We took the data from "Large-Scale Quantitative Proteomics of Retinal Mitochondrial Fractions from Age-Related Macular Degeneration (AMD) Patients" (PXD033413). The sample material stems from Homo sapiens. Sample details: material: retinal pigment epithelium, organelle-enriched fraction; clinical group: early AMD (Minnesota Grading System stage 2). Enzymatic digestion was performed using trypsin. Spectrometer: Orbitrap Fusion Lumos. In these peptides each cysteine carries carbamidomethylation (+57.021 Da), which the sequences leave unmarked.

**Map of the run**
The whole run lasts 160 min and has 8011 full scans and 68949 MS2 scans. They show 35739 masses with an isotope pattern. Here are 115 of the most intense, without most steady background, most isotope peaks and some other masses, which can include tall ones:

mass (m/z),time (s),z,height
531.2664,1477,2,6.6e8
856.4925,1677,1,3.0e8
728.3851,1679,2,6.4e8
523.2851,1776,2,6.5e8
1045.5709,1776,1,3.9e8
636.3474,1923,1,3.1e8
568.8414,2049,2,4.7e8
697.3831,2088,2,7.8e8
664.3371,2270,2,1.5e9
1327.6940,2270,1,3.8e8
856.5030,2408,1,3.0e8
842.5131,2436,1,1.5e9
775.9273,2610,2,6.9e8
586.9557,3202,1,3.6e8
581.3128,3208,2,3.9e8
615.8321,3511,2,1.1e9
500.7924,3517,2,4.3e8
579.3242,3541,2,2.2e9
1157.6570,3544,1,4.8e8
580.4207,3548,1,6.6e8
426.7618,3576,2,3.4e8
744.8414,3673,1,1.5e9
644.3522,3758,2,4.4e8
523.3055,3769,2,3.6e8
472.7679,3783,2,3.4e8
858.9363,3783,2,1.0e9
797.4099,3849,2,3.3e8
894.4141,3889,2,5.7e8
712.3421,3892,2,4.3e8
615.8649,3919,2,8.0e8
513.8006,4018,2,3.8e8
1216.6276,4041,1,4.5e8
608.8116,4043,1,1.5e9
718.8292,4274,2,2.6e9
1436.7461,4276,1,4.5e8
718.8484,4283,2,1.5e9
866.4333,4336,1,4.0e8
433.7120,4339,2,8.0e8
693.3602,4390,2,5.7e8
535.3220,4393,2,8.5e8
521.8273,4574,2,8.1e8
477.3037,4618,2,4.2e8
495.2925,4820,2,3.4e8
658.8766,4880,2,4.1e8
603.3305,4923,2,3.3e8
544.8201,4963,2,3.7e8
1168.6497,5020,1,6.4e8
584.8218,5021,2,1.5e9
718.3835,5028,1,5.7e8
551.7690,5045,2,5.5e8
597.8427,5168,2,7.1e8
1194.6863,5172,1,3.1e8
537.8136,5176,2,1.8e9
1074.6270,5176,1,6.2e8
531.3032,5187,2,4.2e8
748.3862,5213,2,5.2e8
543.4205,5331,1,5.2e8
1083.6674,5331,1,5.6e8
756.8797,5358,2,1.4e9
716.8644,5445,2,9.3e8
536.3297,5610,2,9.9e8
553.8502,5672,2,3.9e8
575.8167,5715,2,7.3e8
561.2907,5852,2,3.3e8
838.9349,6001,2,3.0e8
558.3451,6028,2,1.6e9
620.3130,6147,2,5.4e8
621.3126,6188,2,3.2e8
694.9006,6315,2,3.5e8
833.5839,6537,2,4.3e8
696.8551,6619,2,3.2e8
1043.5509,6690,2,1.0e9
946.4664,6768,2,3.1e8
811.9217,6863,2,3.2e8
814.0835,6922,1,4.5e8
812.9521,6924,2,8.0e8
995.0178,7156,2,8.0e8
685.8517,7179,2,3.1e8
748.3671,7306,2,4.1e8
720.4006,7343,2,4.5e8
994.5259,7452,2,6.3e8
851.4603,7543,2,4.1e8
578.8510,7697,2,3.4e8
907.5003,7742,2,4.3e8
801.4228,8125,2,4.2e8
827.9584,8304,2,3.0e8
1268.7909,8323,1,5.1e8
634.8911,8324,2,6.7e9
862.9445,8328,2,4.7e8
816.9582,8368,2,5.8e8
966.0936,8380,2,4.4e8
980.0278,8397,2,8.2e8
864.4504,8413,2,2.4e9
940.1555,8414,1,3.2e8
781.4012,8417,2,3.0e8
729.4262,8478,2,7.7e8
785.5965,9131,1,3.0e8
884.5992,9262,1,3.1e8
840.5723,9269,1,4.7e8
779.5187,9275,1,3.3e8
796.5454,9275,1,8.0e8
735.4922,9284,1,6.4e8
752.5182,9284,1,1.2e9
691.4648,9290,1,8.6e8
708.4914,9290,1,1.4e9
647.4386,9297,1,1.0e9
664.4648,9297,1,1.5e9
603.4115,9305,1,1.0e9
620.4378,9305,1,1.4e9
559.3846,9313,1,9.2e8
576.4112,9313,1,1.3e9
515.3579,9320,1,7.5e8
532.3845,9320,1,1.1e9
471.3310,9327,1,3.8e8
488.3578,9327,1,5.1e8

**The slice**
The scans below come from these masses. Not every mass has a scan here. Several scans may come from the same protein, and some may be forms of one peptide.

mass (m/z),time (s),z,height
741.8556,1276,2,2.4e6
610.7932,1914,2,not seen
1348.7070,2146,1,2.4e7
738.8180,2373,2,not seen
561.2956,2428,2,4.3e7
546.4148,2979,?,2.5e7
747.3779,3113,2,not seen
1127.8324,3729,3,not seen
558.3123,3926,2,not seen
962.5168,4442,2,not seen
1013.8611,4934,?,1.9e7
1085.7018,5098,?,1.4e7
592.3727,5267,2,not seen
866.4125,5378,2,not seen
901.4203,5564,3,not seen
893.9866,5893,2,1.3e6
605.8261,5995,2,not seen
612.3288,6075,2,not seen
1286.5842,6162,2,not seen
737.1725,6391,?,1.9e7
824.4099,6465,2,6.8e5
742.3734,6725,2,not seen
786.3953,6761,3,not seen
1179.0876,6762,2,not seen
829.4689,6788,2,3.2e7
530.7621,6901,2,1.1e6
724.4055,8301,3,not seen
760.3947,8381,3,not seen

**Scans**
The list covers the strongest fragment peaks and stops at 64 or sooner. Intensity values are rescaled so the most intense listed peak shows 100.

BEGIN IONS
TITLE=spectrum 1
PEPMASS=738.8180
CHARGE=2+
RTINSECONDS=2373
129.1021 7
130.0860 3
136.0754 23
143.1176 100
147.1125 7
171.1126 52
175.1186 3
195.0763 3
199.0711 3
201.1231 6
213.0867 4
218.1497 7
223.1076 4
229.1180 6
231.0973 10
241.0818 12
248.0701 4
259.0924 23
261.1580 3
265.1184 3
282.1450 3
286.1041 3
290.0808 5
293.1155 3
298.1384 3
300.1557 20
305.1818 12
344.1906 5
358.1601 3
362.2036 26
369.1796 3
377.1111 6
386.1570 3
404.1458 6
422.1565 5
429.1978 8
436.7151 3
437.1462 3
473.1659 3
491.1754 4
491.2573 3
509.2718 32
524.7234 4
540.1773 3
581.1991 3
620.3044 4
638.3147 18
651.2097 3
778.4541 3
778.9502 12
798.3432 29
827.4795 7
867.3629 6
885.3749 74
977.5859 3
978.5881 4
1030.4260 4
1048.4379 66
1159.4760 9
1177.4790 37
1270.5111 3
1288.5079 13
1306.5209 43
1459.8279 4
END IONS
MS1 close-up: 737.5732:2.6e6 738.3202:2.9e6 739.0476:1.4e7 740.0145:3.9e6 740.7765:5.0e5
Best match: AVEEYSCEFGSAK
Estimated confidence: 99%
Protein: Isoform B of Solute carrier family 25 member 3 (SLC25A3, Q00325-2)
Ions assigned:
m/z 129.1021: y1-H2O
m/z 130.0860: y1-NH3
m/z 136.0754: Y immonium
m/z 143.1176: a2
m/z 147.1125: y1
m/z 171.1126: b2
m/z 201.1231: y2-NH3
m/z 218.1497: y2
m/z 229.1180: int(VE)
m/z 231.0973: int(EE-CO)
m/z 241.0818: int(EE-H2O)
m/z 248.0701: int(SC)
m/z 259.0924: int(EE)
m/z 265.1184: int(EY-CO)
m/z 282.1450: b3-H2O
m/z 290.0808: int(CE)
m/z 293.1155: int(EY)
m/z 300.1557: b3
m/z 305.1818: y3
m/z 344.1906: y4-H2O
m/z 358.1601: int(VEE)
m/z 362.2036: y4
m/z 377.1111: int(SCE)
m/z 404.1458: int(EEY-H2O)
m/z 422.1565: int(EEY)
m/z 429.1978: b4
m/z 437.1462: int(CEF)
m/z 491.2573: y5-H2O
m/z 509.2718: y5
m/z 524.7234: y9^2
m/z 540.1773: int(EYSC)
m/z 620.3044: y6-H2O
m/z 638.3147: y6
m/z 798.3432: y7
m/z 867.3629: y8-H2O
m/z 885.3749: y8
m/z 1030.4260: y9-H2O
m/z 1048.4379: y9
m/z 1159.4760: y10-H2O
m/z 1177.4790: y10
m/z 1288.5079: y11-H2O
m/z 1306.5209: y11

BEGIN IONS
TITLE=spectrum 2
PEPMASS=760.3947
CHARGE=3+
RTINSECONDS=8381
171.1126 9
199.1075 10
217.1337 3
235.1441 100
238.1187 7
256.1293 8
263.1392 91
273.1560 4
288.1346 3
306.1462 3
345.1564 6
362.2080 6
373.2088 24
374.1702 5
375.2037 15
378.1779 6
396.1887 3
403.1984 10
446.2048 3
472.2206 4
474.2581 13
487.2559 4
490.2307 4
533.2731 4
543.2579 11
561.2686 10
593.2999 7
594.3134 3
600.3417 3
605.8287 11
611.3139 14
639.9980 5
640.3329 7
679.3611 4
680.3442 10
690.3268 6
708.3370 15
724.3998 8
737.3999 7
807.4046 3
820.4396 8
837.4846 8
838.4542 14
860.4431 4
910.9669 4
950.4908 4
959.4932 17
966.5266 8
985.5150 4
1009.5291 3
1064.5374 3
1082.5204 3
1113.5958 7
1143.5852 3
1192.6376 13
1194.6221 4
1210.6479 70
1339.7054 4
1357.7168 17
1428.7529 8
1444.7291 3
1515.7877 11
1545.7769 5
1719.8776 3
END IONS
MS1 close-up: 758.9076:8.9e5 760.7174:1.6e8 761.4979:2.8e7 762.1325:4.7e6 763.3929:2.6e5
Best match: VYVPTGFSAFPFELLHTPEK
Estimated confidence: 99%
Protein: Epoxide hydrolase 1 (EPHX1, P07099)
Ions assigned:
m/z 171.1126: int(PT-CO)
m/z 199.1075: int(PT)
m/z 235.1441: a2
m/z 238.1187: int(PTG-H2O)
m/z 256.1293: int(PTG)
m/z 263.1392: b2
m/z 288.1346: int(TGF-H2O)
m/z 306.1462: int(TGF)
m/z 362.2080: b3
m/z 373.2088: y3
m/z 374.1702: int(PFE)
m/z 403.1984: int(PTGF)
m/z 474.2581: y4
m/z 487.2559: int(PFEL)
m/z 490.2307: int(PTGFS)
m/z 561.2686: int(PTGFSA)
m/z 593.2999: y5-H2O
m/z 600.3417: int(PFELL)
m/z 605.8287: y10^2
m/z 611.3139: y5
m/z 639.9980: y17^3
m/z 640.3329: y17^3 13C
m/z 679.3611: y11^2
m/z 724.3998: y6
m/z 737.3999: int(PFELLH)
m/z 837.4846: y7
m/z 860.4431: y15^2
m/z 910.9669: y16^2
m/z 950.4908: y17-H2O^2
m/z 959.4932: y17^2
m/z 966.5266: y8
m/z 1113.5958: y9
m/z 1192.6376: y10-H2O
m/z 1210.6479: y10
m/z 1339.7054: y11-H2O
m/z 1357.7168: y11
m/z 1428.7529: y12
m/z 1515.7877: y13
m/z 1719.8776: y15

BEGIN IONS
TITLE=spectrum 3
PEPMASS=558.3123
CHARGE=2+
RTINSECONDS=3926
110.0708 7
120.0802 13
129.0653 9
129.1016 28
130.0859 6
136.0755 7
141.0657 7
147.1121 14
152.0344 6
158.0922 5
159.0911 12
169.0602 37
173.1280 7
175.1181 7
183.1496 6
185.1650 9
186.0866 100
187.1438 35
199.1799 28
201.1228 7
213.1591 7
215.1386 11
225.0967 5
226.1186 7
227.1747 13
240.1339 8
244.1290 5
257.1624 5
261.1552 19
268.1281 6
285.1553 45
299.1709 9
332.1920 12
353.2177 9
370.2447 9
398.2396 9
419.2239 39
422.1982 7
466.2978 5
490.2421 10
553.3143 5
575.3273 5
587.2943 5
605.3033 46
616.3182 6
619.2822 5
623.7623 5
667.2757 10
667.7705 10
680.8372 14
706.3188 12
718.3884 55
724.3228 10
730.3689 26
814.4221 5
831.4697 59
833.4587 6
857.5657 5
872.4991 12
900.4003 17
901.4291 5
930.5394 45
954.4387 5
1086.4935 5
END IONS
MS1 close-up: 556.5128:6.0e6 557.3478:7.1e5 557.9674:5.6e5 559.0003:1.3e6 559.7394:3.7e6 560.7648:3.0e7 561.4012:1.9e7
Best match: GQVLLWSANK
Estimated confidence: 99%
Protein: Rod cGMP-specific 3',5'-cyclic phosphodiesterase subunit beta (PDE6B, P35913)
Ions assigned:
m/z 129.1016: y1-H2O
m/z 130.0859: y1-NH3
m/z 147.1121: y1
m/z 158.0922: a2
m/z 159.0911: W immonium
m/z 169.0602: b2-NH3
m/z 185.1650: int(VL-CO)
m/z 186.0866: b2
m/z 199.1799: int(LL-CO)
m/z 213.1591: int(VL)
m/z 227.1747: int(LL)
m/z 244.1290: y2-NH3
m/z 257.1624: a3
m/z 261.1552: y2
m/z 268.1281: b3-NH3
m/z 285.1553: b3
m/z 332.1920: y3
m/z 370.2447: a4
m/z 398.2396: b4
m/z 419.2239: y4
m/z 587.2943: y5-H2O
m/z 605.3033: y5
m/z 718.3884: y6
m/z 831.4697: y7
m/z 930.5394: y8

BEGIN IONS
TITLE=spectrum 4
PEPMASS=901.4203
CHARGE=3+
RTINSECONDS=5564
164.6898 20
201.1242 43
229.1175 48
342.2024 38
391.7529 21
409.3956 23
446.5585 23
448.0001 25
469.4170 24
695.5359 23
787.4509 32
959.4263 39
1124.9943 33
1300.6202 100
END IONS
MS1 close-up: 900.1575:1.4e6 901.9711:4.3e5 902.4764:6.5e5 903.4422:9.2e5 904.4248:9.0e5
Best match: EVLIQDSSEQCLPMISHDSFPNR
Estimated confidence: 60%
Protein: Leucine-rich repeat neuronal protein 1 (LRRN1, Q6UXK5), if the peptide is right
Ions assigned:
m/z 201.1242: a2
m/z 229.1175: b2
m/z 342.2024: b3
m/z 959.4263: y8
m/z 1300.6202: y11

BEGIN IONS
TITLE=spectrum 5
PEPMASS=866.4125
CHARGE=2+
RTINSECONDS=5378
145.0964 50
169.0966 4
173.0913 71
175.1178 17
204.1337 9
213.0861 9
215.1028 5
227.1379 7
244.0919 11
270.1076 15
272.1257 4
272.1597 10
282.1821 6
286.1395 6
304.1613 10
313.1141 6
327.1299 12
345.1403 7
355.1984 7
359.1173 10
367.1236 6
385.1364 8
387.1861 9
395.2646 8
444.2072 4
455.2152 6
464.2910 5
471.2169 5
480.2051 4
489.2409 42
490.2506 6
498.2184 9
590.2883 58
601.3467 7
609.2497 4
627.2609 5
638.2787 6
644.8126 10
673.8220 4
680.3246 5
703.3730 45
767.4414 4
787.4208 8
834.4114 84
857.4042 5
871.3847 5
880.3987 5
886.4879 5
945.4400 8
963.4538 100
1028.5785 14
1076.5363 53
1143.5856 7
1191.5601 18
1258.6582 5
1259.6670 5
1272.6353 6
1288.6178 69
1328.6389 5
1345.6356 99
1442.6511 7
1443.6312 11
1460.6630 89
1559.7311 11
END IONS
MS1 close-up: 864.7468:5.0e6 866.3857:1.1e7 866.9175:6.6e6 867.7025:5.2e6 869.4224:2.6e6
Best match: TAVDGPDLEMLTGQER
Estimated confidence: 99%
Protein: Peptidyl-prolyl cis-trans isomerase FKBP8 (FKBP8, Q14318)
Ions assigned:
m/z 145.0964: a2
m/z 173.0913: b2
m/z 175.1178: y1
m/z 213.0861: int(PD)
m/z 215.1028: int(VD)
m/z 270.1076: int(DGP)
m/z 272.1257: int(VDG)
m/z 272.1597: b3
m/z 286.1395: int(AVD)
m/z 304.1613: y2
m/z 385.1364: int(DGPD)
m/z 387.1861: b4
m/z 444.2072: b5
m/z 455.2152: int(PDLE)
m/z 489.2409: y4
m/z 590.2883: y5
m/z 638.2787: b7-H2O
m/z 644.8126: y11^2
m/z 703.3730: y6
m/z 834.4114: y7
m/z 857.4042: precursor-H2O^2
m/z 880.3987: b9-H2O
m/z 945.4400: y8-H2O
m/z 963.4538: y8
m/z 1076.5363: y9
m/z 1191.5601: y10
m/z 1288.6178: y11
m/z 1345.6356: y12
m/z 1442.6511: y13-H2O
m/z 1443.6312: y13-NH3
m/z 1460.6630: y13
m/z 1559.7311: y14

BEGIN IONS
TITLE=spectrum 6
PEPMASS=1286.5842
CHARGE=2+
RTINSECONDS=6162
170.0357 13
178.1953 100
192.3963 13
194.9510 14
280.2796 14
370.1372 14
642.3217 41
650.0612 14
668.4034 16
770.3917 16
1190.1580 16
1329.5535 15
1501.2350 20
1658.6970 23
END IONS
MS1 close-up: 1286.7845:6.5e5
Best match: GLEPGVFTLAEEDDEAEGAPGSPER
Estimated confidence: 60%
Protein: Anoctamin-8 (ANO8, Q9HCE9), if the peptide is right
Ions assigned:
m/z 642.3217: y6
m/z 770.3917: y8
m/z 1329.5535: y13
m/z 1658.6970: y16

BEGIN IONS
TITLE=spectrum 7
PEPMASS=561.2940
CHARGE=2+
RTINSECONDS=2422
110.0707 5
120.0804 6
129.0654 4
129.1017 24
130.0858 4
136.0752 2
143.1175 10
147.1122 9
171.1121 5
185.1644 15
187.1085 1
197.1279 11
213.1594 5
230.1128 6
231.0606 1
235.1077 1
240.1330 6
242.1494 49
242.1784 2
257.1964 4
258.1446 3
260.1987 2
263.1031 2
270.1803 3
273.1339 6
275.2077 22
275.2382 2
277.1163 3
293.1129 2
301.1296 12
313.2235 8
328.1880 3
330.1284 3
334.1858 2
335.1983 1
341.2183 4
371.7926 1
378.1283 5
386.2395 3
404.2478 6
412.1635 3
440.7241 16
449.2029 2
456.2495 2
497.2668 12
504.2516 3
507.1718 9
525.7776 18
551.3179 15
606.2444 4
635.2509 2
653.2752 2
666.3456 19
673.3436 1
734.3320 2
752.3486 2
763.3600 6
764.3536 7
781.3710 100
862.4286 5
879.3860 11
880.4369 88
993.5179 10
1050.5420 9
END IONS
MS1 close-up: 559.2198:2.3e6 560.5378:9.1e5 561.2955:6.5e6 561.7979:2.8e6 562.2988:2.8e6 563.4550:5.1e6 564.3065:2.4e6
Best match: AGLVDDFEKK
Estimated confidence: 99%
Protein: ATP synthase peripheral stalk subunit d, mitochondrial (ATP5PD, O75947)
Ions assigned:
m/z 120.0804: F immonium
m/z 129.0654: b2
m/z 129.1017: y1-H2O
m/z 130.0858: y1-NH3
m/z 143.1175: int(GL-CO)
m/z 147.1122: y1
m/z 171.1121: int(GL)
m/z 185.1644: int(LV-CO)
m/z 213.1594: int(LV)
m/z 231.0606: int(DD)
m/z 235.1077: int(DF-CO)
m/z 240.1330: int(EK-H2O)
m/z 242.1494: b3
m/z 257.1964: y2-H2O
m/z 258.1446: int(EK)
m/z 263.1031: int(DF)
m/z 270.1803: int(GLV)
m/z 275.2077: y2
m/z 277.1163: int(FE)
m/z 313.2235: a4
m/z 328.1880: int(LVD)
m/z 330.1284: int(VDD)
m/z 341.2183: b4
m/z 378.1283: int(DDF)
m/z 386.2395: y3-H2O
m/z 404.2478: y3
m/z 440.7241: y7^2
m/z 456.2495: b5
m/z 497.2668: y8^2
m/z 507.1718: int(DDFE)
m/z 525.7776: y9^2
m/z 551.3179: y4
m/z 666.3456: y5
m/z 763.3600: y6-H2O
m/z 764.3536: y6-NH3
m/z 781.3710: y6
m/z 862.4286: y7-H2O
m/z 880.4369: y7
m/z 993.5179: y8
m/z 1050.5420: y9

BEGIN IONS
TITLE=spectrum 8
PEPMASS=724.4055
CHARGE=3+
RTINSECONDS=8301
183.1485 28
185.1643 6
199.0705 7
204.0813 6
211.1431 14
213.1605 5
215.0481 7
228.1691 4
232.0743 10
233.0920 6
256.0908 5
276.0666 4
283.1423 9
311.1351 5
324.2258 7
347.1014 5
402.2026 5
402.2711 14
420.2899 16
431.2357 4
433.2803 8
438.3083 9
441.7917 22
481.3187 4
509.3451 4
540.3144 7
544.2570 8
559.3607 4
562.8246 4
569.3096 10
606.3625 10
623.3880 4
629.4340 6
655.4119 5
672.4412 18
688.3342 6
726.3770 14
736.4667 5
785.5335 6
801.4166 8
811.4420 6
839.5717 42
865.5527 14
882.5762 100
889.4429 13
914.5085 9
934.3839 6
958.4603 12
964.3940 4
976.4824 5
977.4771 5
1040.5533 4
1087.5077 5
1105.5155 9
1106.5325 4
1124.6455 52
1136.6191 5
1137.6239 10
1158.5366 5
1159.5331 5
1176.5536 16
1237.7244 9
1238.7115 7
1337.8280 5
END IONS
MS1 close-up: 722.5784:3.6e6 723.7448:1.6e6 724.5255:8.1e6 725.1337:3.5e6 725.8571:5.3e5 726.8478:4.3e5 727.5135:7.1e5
Best match: VLAQQGEYSEAIPILR[Deamidated]AALK
Estimated confidence: 90%
Protein: Peptidyl-prolyl cis-trans isomerase FKBP8 (FKBP8, Q14318)
Ions assigned:
m/z 183.1485: int(IP-CO)
m/z 185.1643: a2
m/z 211.1431: int(IP)
m/z 213.1605: b2
m/z 324.2258: int(IPI)
m/z 402.2711: y4
m/z 433.2803: y8-NH3^2
m/z 441.7917: y8^2
m/z 540.3144: b5
m/z 559.3607: y5
m/z 623.3880: int(PILR[Deamidated]AA)
m/z 655.4119: y6-NH3
m/z 672.4412: y6
m/z 726.3770: b7
m/z 785.5335: y7
m/z 865.5527: y8-NH3
m/z 882.5762: y8
m/z 889.4429: b8
m/z 958.4603: b9-H2O
m/z 976.4824: b9
m/z 977.4771: b9 13C
m/z 1087.5077: b10-H2O
m/z 1105.5155: b10
m/z 1158.5366: b11-H2O
m/z 1159.5331: b11-NH3
m/z 1176.5536: b11

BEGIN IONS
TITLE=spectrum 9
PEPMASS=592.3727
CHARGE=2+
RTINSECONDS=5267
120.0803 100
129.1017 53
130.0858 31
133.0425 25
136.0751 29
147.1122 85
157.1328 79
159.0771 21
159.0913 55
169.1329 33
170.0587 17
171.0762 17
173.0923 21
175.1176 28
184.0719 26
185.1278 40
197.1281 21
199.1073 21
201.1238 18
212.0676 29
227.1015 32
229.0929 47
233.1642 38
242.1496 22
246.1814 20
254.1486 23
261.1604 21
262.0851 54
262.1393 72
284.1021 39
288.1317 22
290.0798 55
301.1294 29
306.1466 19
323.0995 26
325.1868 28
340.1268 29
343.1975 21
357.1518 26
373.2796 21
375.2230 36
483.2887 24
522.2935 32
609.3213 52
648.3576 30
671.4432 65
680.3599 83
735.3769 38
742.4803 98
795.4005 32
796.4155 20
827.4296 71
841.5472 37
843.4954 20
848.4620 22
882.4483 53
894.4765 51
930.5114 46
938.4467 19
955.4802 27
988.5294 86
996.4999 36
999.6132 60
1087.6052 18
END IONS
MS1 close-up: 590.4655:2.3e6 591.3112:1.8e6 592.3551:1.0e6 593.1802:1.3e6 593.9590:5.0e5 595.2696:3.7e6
Best match: ALGTVAGAAVLLK
Estimated confidence: 99%
Protein: Retinol dehydrogenase 13 (RDH13, Q8NBN7)
Ions assigned:
m/z 129.1017: y1-H2O
m/z 130.0858: y1-NH3
m/z 147.1122: y1
m/z 157.1328: a2
m/z 185.1278: b2
m/z 242.1496: b3
m/z 325.1868: b4-H2O
m/z 343.1975: b4
m/z 373.2796: y3
m/z 671.4432: y7
m/z 742.4803: y8
m/z 841.5472: y9
m/z 999.6132: y11

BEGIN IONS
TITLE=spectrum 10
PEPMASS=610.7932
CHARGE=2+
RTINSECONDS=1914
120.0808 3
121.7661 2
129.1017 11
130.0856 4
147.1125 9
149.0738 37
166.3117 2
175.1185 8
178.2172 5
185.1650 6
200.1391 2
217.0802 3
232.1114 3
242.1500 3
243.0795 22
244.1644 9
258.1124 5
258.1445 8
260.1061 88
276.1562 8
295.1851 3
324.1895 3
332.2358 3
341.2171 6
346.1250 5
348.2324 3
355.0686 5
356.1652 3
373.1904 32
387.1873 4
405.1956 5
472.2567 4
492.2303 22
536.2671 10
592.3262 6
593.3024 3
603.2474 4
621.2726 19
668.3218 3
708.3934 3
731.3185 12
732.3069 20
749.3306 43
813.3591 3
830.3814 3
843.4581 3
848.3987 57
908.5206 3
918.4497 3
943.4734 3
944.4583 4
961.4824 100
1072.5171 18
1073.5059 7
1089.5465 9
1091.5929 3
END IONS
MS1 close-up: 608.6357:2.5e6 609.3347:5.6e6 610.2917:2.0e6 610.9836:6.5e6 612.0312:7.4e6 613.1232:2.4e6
Best match: MQLVQESEEK
Estimated confidence: 99%
Protein: Protein PIGBOS1 (PIGBOS1, A0A0B4J2F0)
Ions assigned:
m/z 129.1017: y1-H2O
m/z 130.0856: y1-NH3
m/z 147.1125: y1
m/z 217.0802: int(ES)
m/z 232.1114: a2
m/z 242.1500: int(QL)
m/z 243.0795: b2-NH3
m/z 258.1445: y2-H2O
m/z 260.1061: b2
m/z 276.1562: y2
m/z 341.2171: int(QLV)
m/z 346.1250: int(ESE)
m/z 356.1652: b3-NH3
m/z 373.1904: b3
m/z 387.1873: y3-H2O
m/z 405.1956: y3
m/z 472.2567: b4
m/z 492.2303: y4
m/z 536.2671: y9-H2O^2
m/z 621.2726: y5
m/z 731.3185: y6-H2O
m/z 732.3069: y6-NH3
m/z 749.3306: y6
m/z 830.3814: y7-H2O
m/z 848.3987: y7
m/z 943.4734: y8-H2O
m/z 944.4583: y8-NH3
m/z 961.4824: y8
m/z 1072.5171: y9-NH3
m/z 1089.5465: y9

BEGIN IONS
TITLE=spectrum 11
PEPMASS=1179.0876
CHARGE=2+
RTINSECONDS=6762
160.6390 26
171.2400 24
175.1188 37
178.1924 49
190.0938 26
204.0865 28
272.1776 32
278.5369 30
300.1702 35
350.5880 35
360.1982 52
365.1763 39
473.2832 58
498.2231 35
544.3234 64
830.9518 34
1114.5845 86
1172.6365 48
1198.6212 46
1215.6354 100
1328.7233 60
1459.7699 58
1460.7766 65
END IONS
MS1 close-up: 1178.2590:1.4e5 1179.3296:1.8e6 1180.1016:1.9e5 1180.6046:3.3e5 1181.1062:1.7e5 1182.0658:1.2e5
Compared with scan 5, the neutral mass is about 625.35 Da heavier. The peaks in common include scan 5's y1. Shifted by that mass: scan 5's y4 to 1114.5845 (y10 here), y5 to 1215.6354 (y11 here), y6 to 1328.7233 (y12 here), y7 to 1459.7699 (y13 here).
Best match: TAVDGPDLEMLTGQER[Deamidated]VALANR
Estimated confidence: 90%
Protein: Peptidyl-prolyl cis-trans isomerase FKBP8 (FKBP8, Q14318)
Ions assigned:
m/z 175.1188: y1
m/z 360.1982: y3
m/z 473.2832: y4
m/z 544.3234: y5
m/z 1114.5845: y10
m/z 1198.6212: y11-NH3
m/z 1215.6354: y11
m/z 1328.7233: y12
m/z 1459.7699: y13
m/z 1460.7766: y13 13C

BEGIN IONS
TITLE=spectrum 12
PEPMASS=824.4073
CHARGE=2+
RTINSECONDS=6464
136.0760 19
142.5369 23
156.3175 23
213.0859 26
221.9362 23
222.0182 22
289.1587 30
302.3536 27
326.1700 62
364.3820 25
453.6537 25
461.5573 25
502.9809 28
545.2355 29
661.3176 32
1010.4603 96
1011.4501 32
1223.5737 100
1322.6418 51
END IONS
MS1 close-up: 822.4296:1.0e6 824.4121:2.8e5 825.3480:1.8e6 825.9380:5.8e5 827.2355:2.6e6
Best match: DPIVNVWYSVNGER
Estimated confidence: 90%
Protein: Eukaryotic translation initiation factor 3 subunit I (EIF3I, Q13347)
Ions assigned:
m/z 136.0760: Y immonium
m/z 213.0859: b2
m/z 326.1700: b3
m/z 661.3176: y6
m/z 1010.4603: y8
m/z 1223.5737: y10
m/z 1322.6418: y11

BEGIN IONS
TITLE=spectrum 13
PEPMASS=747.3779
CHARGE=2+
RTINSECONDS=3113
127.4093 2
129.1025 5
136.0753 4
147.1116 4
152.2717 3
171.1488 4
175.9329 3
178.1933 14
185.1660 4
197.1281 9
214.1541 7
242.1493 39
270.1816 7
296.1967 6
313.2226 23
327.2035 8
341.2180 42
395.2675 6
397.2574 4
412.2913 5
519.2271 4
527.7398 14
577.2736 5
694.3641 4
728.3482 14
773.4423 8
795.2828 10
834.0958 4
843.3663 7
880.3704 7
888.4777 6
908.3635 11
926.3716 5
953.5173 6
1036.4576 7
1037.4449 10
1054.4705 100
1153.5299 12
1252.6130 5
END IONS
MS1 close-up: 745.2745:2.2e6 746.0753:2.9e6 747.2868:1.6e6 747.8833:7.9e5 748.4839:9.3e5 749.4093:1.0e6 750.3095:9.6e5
Best match: AGIVVPNDGNCHLK
Estimated confidence: 99%
Protein: Integrin beta-8 (ITGB8, P26012)
Ions assigned:
m/z 129.1025: y1-H2O
m/z 147.1116: y1
m/z 197.1281: int(VP)
m/z 214.1541: a3
m/z 242.1493: b3
m/z 270.1816: int(GIV)
m/z 296.1967: int(VVP)
m/z 313.2226: a4
m/z 341.2180: b4
m/z 397.2574: y3
m/z 519.2271: y9-NH3^2
m/z 527.7398: y9^2
m/z 577.2736: y10^2
m/z 728.3482: y6
m/z 843.3663: y7
m/z 1036.4576: y9-H2O
m/z 1037.4449: y9-NH3
m/z 1054.4705: y9
m/z 1153.5299: y10
m/z 1252.6130: y11

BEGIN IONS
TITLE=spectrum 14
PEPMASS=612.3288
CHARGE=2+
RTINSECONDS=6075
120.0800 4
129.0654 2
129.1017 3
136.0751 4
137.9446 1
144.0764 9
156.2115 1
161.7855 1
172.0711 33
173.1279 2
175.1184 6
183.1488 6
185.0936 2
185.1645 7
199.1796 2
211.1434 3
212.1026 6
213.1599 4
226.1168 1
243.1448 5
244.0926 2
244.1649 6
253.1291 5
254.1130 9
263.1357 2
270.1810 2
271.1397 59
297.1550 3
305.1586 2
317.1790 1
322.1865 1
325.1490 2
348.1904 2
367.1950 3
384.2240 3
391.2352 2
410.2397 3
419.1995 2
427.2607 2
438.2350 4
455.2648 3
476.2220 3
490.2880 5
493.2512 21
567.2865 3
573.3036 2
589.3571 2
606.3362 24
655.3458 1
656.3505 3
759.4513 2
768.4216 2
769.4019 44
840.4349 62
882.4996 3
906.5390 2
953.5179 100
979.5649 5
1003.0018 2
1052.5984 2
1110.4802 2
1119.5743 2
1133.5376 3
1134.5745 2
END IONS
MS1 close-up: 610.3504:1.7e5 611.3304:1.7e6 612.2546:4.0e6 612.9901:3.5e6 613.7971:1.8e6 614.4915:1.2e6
Best match: NGVLAYIGNFR
Estimated confidence: 99%
Protein: TLC domain-containing protein 4 (TLCD4, Q96MV1)
Ions assigned:
m/z 120.0800: F immonium
m/z 136.0751: Y immonium
m/z 144.0764: a2
m/z 172.0711: b2
m/z 175.1184: y1
m/z 185.1645: int(VL-CO)
m/z 213.1599: int(VL)
m/z 243.1448: a3
m/z 253.1291: b3-H2O
m/z 254.1130: b3-NH3
m/z 270.1810: int(GVL)
m/z 271.1397: b3
m/z 305.1586: y2-NH3
m/z 322.1865: y2
m/z 348.1904: int(LAY)
m/z 367.1950: b4-NH3
m/z 384.2240: b4
m/z 419.1995: y3-NH3
m/z 438.2350: b5-NH3
m/z 455.2648: b5
m/z 476.2220: y4-NH3
m/z 493.2512: y4
m/z 606.3362: y5
m/z 769.4019: y6
m/z 840.4349: y7
m/z 953.5179: y8
m/z 1052.5984: y9

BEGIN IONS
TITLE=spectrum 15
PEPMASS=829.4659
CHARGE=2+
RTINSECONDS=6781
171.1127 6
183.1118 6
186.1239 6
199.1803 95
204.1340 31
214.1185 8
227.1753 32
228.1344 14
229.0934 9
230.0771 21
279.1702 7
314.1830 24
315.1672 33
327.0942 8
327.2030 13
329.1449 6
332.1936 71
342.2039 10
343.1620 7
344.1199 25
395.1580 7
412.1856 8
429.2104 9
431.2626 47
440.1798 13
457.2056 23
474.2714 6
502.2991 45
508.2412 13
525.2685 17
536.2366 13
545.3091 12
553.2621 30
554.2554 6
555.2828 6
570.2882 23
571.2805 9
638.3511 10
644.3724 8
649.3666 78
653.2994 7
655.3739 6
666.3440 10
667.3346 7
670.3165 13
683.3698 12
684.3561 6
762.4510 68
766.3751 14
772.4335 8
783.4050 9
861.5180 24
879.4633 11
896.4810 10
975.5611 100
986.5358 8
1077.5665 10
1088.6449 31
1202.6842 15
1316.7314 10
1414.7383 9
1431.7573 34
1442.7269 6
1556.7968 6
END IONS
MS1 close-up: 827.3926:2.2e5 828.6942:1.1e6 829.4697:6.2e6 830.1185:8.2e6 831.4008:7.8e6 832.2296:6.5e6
Best match: LIDNNINVIFAVQGK
Estimated confidence: 99%
Protein: Integrin beta-8 (ITGB8, P26012)
Ions assigned:
m/z 171.1127: int(AV)
m/z 186.1239: y2-H2O
m/z 199.1803: a2
m/z 204.1340: y2
m/z 214.1185: int(NV)
m/z 227.1753: b2
m/z 228.1344: int(NI)
m/z 229.0934: int(NN)
m/z 230.0771: int(DN)
m/z 314.1830: y3-H2O
m/z 315.1672: y3-NH3
m/z 327.2030: int(INV)
m/z 332.1936: y3
m/z 342.2039: b3
m/z 343.1620: int(IDN)
m/z 344.1199: int(DNN)
m/z 431.2626: y4
m/z 457.2056: int(IDNN)
m/z 474.2714: int(NVIF)
m/z 502.2991: y5
m/z 553.2621: b5-NH3
m/z 570.2882: b5
m/z 649.3666: y6
m/z 655.3739: a6
m/z 666.3440: b6-NH3
m/z 683.3698: b6
m/z 762.4510: y7
m/z 861.5180: y8
m/z 879.4633: b8-NH3
m/z 896.4810: b8
m/z 975.5611: y9
m/z 1088.6449: y10
m/z 1202.6842: y11
m/z 1316.7314: y12
m/z 1414.7383: y13-NH3
m/z 1431.7573: y13

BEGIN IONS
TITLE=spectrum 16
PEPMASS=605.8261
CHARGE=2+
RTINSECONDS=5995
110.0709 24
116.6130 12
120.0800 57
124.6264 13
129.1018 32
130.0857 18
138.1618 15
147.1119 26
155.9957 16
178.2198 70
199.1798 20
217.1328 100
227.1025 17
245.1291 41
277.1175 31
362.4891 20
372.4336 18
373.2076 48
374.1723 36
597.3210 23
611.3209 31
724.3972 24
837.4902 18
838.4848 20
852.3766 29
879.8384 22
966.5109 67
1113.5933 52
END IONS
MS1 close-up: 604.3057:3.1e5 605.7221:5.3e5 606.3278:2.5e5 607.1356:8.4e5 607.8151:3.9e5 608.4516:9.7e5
Compared with scan 2, this peptide measures about 1068.52 Da lighter. Shared peaks include scan 2's y3, y5, y6, y7, y8 and y9.
Best match: PFELLHTPEK
Estimated confidence: 99%
Protein: Epoxide hydrolase 1 (EPHX1, P07099)
Ions assigned:
m/z 110.0709: H immonium
m/z 120.0800: F immonium
m/z 129.1018: y1-H2O
m/z 130.0857: y1-NH3
m/z 147.1119: y1
m/z 217.1328: a2
m/z 227.1025: int(PE)
m/z 245.1291: b2
m/z 277.1175: int(FE)
m/z 373.2076: y3
m/z 374.1723: b3
m/z 597.3210: precursor-NH3^2
m/z 611.3209: y5
m/z 724.3972: y6
m/z 837.4902: y7
m/z 966.5109: y8
m/z 1113.5933: y9

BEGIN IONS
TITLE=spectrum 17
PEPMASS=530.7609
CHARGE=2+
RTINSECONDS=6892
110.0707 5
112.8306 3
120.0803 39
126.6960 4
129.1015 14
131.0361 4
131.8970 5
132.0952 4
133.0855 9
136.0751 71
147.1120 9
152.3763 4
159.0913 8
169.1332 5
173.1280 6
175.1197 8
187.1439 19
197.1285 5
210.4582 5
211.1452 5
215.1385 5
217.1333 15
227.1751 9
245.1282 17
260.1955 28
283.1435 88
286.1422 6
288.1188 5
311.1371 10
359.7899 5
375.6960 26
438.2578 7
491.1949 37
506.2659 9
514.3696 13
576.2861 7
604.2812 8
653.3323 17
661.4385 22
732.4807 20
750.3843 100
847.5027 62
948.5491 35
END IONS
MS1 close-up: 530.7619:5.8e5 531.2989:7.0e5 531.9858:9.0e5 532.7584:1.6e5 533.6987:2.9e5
Best match: YFPFMDLK
Estimated confidence: 99%
Protein: Nuclear pore membrane glycoprotein 210 (NUP210, Q8TEM1)
Ions assigned:
m/z 120.0803: F immonium
m/z 129.1015: y1-H2O
m/z 136.0751: Y immonium
m/z 147.1120: y1
m/z 217.1333: int(FP-CO)
m/z 245.1282: int(FP)
m/z 260.1955: y2
m/z 283.1435: a2
m/z 311.1371: b2
m/z 375.6960: y6^2
m/z 491.1949: int(PFMD)
m/z 506.2659: y4
m/z 604.2812: int(PFMDL)
m/z 653.3323: y5
m/z 750.3843: y6

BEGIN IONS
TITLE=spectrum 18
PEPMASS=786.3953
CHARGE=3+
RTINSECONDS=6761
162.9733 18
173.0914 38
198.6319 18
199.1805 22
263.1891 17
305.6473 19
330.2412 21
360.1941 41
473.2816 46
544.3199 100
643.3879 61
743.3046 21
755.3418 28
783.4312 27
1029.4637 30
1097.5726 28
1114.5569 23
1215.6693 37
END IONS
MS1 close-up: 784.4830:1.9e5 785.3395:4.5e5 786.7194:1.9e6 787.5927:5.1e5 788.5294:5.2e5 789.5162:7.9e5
The same neutral mass as scan 11, at another charge and at about the same time. A modification may sit on another residue here, which would move the fragments between the two sites. Shared peaks include that scan's y3, y4 and y5.
Best match: TAVDGPDLEMLTGQ[Deamidated]ERVALANR
Estimated confidence: 70%
Protein: Peptidyl-prolyl cis-trans isomerase FKBP8 (FKBP8, Q14318), if the peptide is right
Ions assigned:
m/z 173.0914: b2
m/z 360.1941: y3
m/z 473.2816: y4
m/z 544.3199: y5
m/z 643.3879: y6
m/z 1029.4637: b10
m/z 1097.5726: y10-NH3

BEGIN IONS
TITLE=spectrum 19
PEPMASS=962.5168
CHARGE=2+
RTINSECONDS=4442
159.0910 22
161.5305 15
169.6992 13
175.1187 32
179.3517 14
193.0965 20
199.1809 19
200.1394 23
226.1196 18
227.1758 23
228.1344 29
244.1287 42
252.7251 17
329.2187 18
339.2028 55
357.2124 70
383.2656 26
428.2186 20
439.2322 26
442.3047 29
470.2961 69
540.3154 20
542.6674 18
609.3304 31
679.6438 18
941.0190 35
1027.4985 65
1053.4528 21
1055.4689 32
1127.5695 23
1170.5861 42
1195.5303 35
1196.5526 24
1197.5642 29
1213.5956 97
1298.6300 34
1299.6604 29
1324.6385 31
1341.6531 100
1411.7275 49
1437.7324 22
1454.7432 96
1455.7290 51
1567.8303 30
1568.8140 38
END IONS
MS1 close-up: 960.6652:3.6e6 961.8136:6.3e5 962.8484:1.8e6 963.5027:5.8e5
Best match: DKLILQSVCTR[Deamidated]AVTYR
Estimated confidence: 90%
Protein: Integrin beta-8 (ITGB8, P26012)
Ions assigned:
m/z 175.1187: y1
m/z 199.1809: int(LI-CO)
m/z 226.1196: b2-H2O
m/z 227.1758: int(LI)
m/z 244.1287: b2
m/z 329.2187: a3
m/z 339.2028: b3-H2O
m/z 357.2124: b3
m/z 439.2322: y3
m/z 442.3047: a4
m/z 470.2961: b4
m/z 609.3304: y5
m/z 1027.4985: y8
m/z 1213.5956: y10
m/z 1324.6385: y11-NH3
m/z 1341.6531: y11
m/z 1454.7432: y12
m/z 1567.8303: y13

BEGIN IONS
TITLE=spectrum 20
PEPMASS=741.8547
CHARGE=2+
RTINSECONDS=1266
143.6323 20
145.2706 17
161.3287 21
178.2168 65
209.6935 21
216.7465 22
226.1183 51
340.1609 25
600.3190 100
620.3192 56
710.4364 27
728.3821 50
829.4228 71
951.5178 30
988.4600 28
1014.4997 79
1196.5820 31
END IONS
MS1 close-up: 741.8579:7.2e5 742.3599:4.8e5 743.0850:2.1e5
Best match: NEPQNATGAPGR[Deamidated]NR
Estimated confidence: 65%
Alternatives: NEPQNATGAPGRNR[Deamidated] (prob. 5%)
These differ only in where the modification sits.
Protein: Ras-related protein Rab-5C (RAB5C, P51148), if the peptide is right
Ions assigned (first sequence):
m/z 226.1183: int(PQ)
m/z 340.1609: int(PQN)
m/z 600.3190: y5
m/z 620.3192: y12^2
m/z 728.3821: y7
m/z 829.4228: y8
m/z 1014.4997: y10

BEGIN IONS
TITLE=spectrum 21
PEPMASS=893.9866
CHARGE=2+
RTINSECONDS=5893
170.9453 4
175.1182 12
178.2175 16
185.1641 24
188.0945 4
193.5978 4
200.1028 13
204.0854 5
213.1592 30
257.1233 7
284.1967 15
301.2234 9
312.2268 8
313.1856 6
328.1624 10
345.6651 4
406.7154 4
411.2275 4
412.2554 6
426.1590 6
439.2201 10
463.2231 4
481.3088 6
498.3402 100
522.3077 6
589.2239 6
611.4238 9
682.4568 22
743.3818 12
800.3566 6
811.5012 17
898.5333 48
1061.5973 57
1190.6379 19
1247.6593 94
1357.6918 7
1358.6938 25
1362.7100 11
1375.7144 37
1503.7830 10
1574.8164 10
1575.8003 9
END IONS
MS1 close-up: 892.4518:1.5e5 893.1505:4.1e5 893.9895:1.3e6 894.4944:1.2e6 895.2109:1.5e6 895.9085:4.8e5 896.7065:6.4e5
Best match: VLAQQGEYSEAIPILR
Estimated confidence: 99%
Protein: Peptidyl-prolyl cis-trans isomerase FKBP8 (FKBP8, Q14318)
Ions assigned:
m/z 175.1182: y1
m/z 185.1641: a2
m/z 200.1028: int(AQ)
m/z 213.1592: b2
m/z 257.1233: int(QQ)
m/z 284.1967: b3
m/z 313.1856: int(LAQ)
m/z 328.1624: int(AQQ)
m/z 412.2554: b4
m/z 481.3088: y4-NH3
m/z 498.3402: y4
m/z 522.3077: b5-H2O
m/z 611.4238: y5
m/z 682.4568: y6
m/z 743.3818: y13-H2O^2
m/z 811.5012: y7
m/z 898.5333: y8
m/z 1061.5973: y9
m/z 1190.6379: y10
m/z 1247.6593: y11
m/z 1357.6918: y12-H2O
m/z 1358.6938: y12-NH3
m/z 1375.7144: y12
m/z 1503.7830: y13
m/z 1574.8164: y14

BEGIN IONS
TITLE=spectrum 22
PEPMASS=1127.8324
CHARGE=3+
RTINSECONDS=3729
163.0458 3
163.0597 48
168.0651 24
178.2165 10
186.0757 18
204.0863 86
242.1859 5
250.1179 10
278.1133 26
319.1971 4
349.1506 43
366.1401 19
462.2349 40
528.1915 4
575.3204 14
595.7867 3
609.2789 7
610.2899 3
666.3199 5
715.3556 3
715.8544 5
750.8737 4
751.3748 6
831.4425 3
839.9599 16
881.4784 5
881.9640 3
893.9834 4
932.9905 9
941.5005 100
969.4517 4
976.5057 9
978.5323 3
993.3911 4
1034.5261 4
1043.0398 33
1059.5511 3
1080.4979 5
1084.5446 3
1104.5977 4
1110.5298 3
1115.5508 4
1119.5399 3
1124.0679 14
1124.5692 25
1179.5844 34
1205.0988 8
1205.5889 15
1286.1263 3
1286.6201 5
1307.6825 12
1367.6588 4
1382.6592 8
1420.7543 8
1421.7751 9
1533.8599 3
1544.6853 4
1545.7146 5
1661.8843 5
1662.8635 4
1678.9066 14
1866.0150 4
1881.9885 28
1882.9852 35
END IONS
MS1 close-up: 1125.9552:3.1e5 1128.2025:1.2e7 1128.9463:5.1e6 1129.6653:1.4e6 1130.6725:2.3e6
Best match: NYAIIKPIGFN[Glycan:HexNAc2Hex8]ETAK
Estimated confidence: 90%
Protein: Integrin beta-8 (ITGB8, P26012)
Ions assigned:
m/z 168.0651: HexNAc-2H2O
m/z 186.0757: HexNAc-H2O
m/z 204.0863: HexNAc
m/z 242.1859: int(IK)
m/z 250.1179: a2
m/z 278.1133: b2
m/z 319.1971: y3
m/z 349.1506: b3
m/z 366.1401: HexHexNAc
m/z 462.2349: b4
m/z 528.1915: Hex2HexNAc
m/z 575.3204: b5
m/z 839.9599: Y0^2
m/z 941.5005: Y1^2
m/z 976.5057: y9
m/z 1043.0398: Y2^2
m/z 1104.5977: y10
m/z 1124.0679: Y3^2
m/z 1124.5692: Y3^2 13C
m/z 1205.0988: Y4^2
m/z 1286.1263: Y5^2
m/z 1286.6201: Y5^2 13C
m/z 1678.9066: Y0
m/z 1881.9885: Y1
m/z 1882.9852: Y1 13C

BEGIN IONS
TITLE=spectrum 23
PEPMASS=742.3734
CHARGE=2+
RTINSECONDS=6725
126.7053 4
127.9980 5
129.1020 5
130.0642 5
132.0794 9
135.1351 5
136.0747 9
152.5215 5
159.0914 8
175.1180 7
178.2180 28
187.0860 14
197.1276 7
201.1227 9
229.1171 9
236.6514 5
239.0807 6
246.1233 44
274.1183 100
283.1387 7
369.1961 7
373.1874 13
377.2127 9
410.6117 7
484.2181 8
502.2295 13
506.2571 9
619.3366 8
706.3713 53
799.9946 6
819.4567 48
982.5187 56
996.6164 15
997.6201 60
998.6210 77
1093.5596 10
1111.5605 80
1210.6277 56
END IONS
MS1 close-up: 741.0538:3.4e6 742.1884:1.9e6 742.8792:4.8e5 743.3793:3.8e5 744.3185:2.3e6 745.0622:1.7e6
Best match: SWVEYLSLETTR
Estimated confidence: 99%
Protein: Rod cGMP-specific 3',5'-cyclic phosphodiesterase subunit beta (PDE6B, P35913)
Ions assigned:
m/z 136.0747: Y immonium
m/z 159.0914: W immonium
m/z 175.1180: y1
m/z 201.1227: int(LS)
m/z 229.1171: int(VE)
m/z 246.1233: a2
m/z 274.1183: b2
m/z 373.1874: b3
m/z 377.2127: y3
m/z 484.2181: b4-H2O
m/z 502.2295: b4
m/z 506.2571: y4
m/z 619.3366: y5
m/z 706.3713: y6
m/z 819.4567: y7
m/z 982.5187: y8
m/z 1093.5596: y9-H2O
m/z 1111.5605: y9
m/z 1210.6277: y10

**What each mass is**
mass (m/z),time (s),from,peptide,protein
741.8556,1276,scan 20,NEPQNATGAPGR[Deamidated]NR (uncertain),"RAB5C, if the peptide is right"
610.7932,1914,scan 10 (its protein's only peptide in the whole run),MQLVQESEEK,PIGBOS1 (rests on one peptide)
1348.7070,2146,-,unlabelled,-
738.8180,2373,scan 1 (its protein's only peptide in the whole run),AVEEYSCEFGSAK,SLC25A3 (rests on one peptide)
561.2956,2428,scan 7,AGLVDDFEKK,ATP5PD
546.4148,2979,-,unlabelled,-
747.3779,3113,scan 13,AGIVVPNDGNCHLK,ITGB8
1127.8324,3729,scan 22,NYAIIKPIGFN[Glycan:HexNAc2Hex8]ETAK,ITGB8
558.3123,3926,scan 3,GQVLLWSANK,PDE6B
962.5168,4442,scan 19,DKLILQSVCTR[Deamidated]AVTYR,ITGB8
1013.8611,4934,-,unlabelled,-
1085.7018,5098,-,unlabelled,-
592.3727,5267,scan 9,ALGTVAGAAVLLK,RDH13
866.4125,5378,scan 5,TAVDGPDLEMLTGQER,FKBP8
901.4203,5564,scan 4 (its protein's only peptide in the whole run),EVLIQDSSEQCLPMISHDSFPNR (uncertain),"LRRN1, if the peptide is right (rests on one peptide)"
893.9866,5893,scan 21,VLAQQGEYSEAIPILR,FKBP8
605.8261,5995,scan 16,PFELLHTPEK,EPHX1
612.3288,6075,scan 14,NGVLAYIGNFR,TLCD4
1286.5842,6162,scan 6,GLEPGVFTLAEEDDEAEGAPGSPER (uncertain),"ANO8, if the peptide is right"
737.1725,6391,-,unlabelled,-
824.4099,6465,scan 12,DPIVNVWYSVNGER,EIF3I
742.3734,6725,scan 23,SWVEYLSLETTR,PDE6B
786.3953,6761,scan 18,TAVDGPDLEMLTGQ[Deamidated]ERVALANR (uncertain),"FKBP8, if the peptide is right"
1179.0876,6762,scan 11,TAVDGPDLEMLTGQER[Deamidated]VALANR,FKBP8
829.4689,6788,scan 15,LIDNNINVIFAVQGK,ITGB8
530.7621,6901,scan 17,YFPFMDLK,NUP210
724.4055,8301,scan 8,VLAQQGEYSEAIPILR[Deamidated]AALK,FKBP8
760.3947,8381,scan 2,VYVPTGFSAFPFELLHTPEK,EPHX1

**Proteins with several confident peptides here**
- Scans 2 and 16: 2 peptides of Epoxide hydrolase 1 (EPHX1, P07099). These scans cover residues 392-411 of its 455 residues.
- Scans 3 and 23: 2 peptides of Rod cGMP-specific 3',5'-cyclic phosphodiesterase subunit beta (PDE6B, P35913). These scans cover residues 236-245 and 694-705 of its 854 residues.
- Scans 5, 8, 11 and 21: 4 peptides of Peptidyl-prolyl cis-trans isomerase FKBP8 (FKBP8, Q14318). These scans cover residues 202-223 and 315-334 of its 412 residues. Scan 18 may belong here too.
- Scans 13, 15, 19 and 22: 4 peptides of Integrin beta-8 (ITGB8, P26012). These scans cover residues 297-310, 332-346, 446-460 and 730-745 of its 769 residues.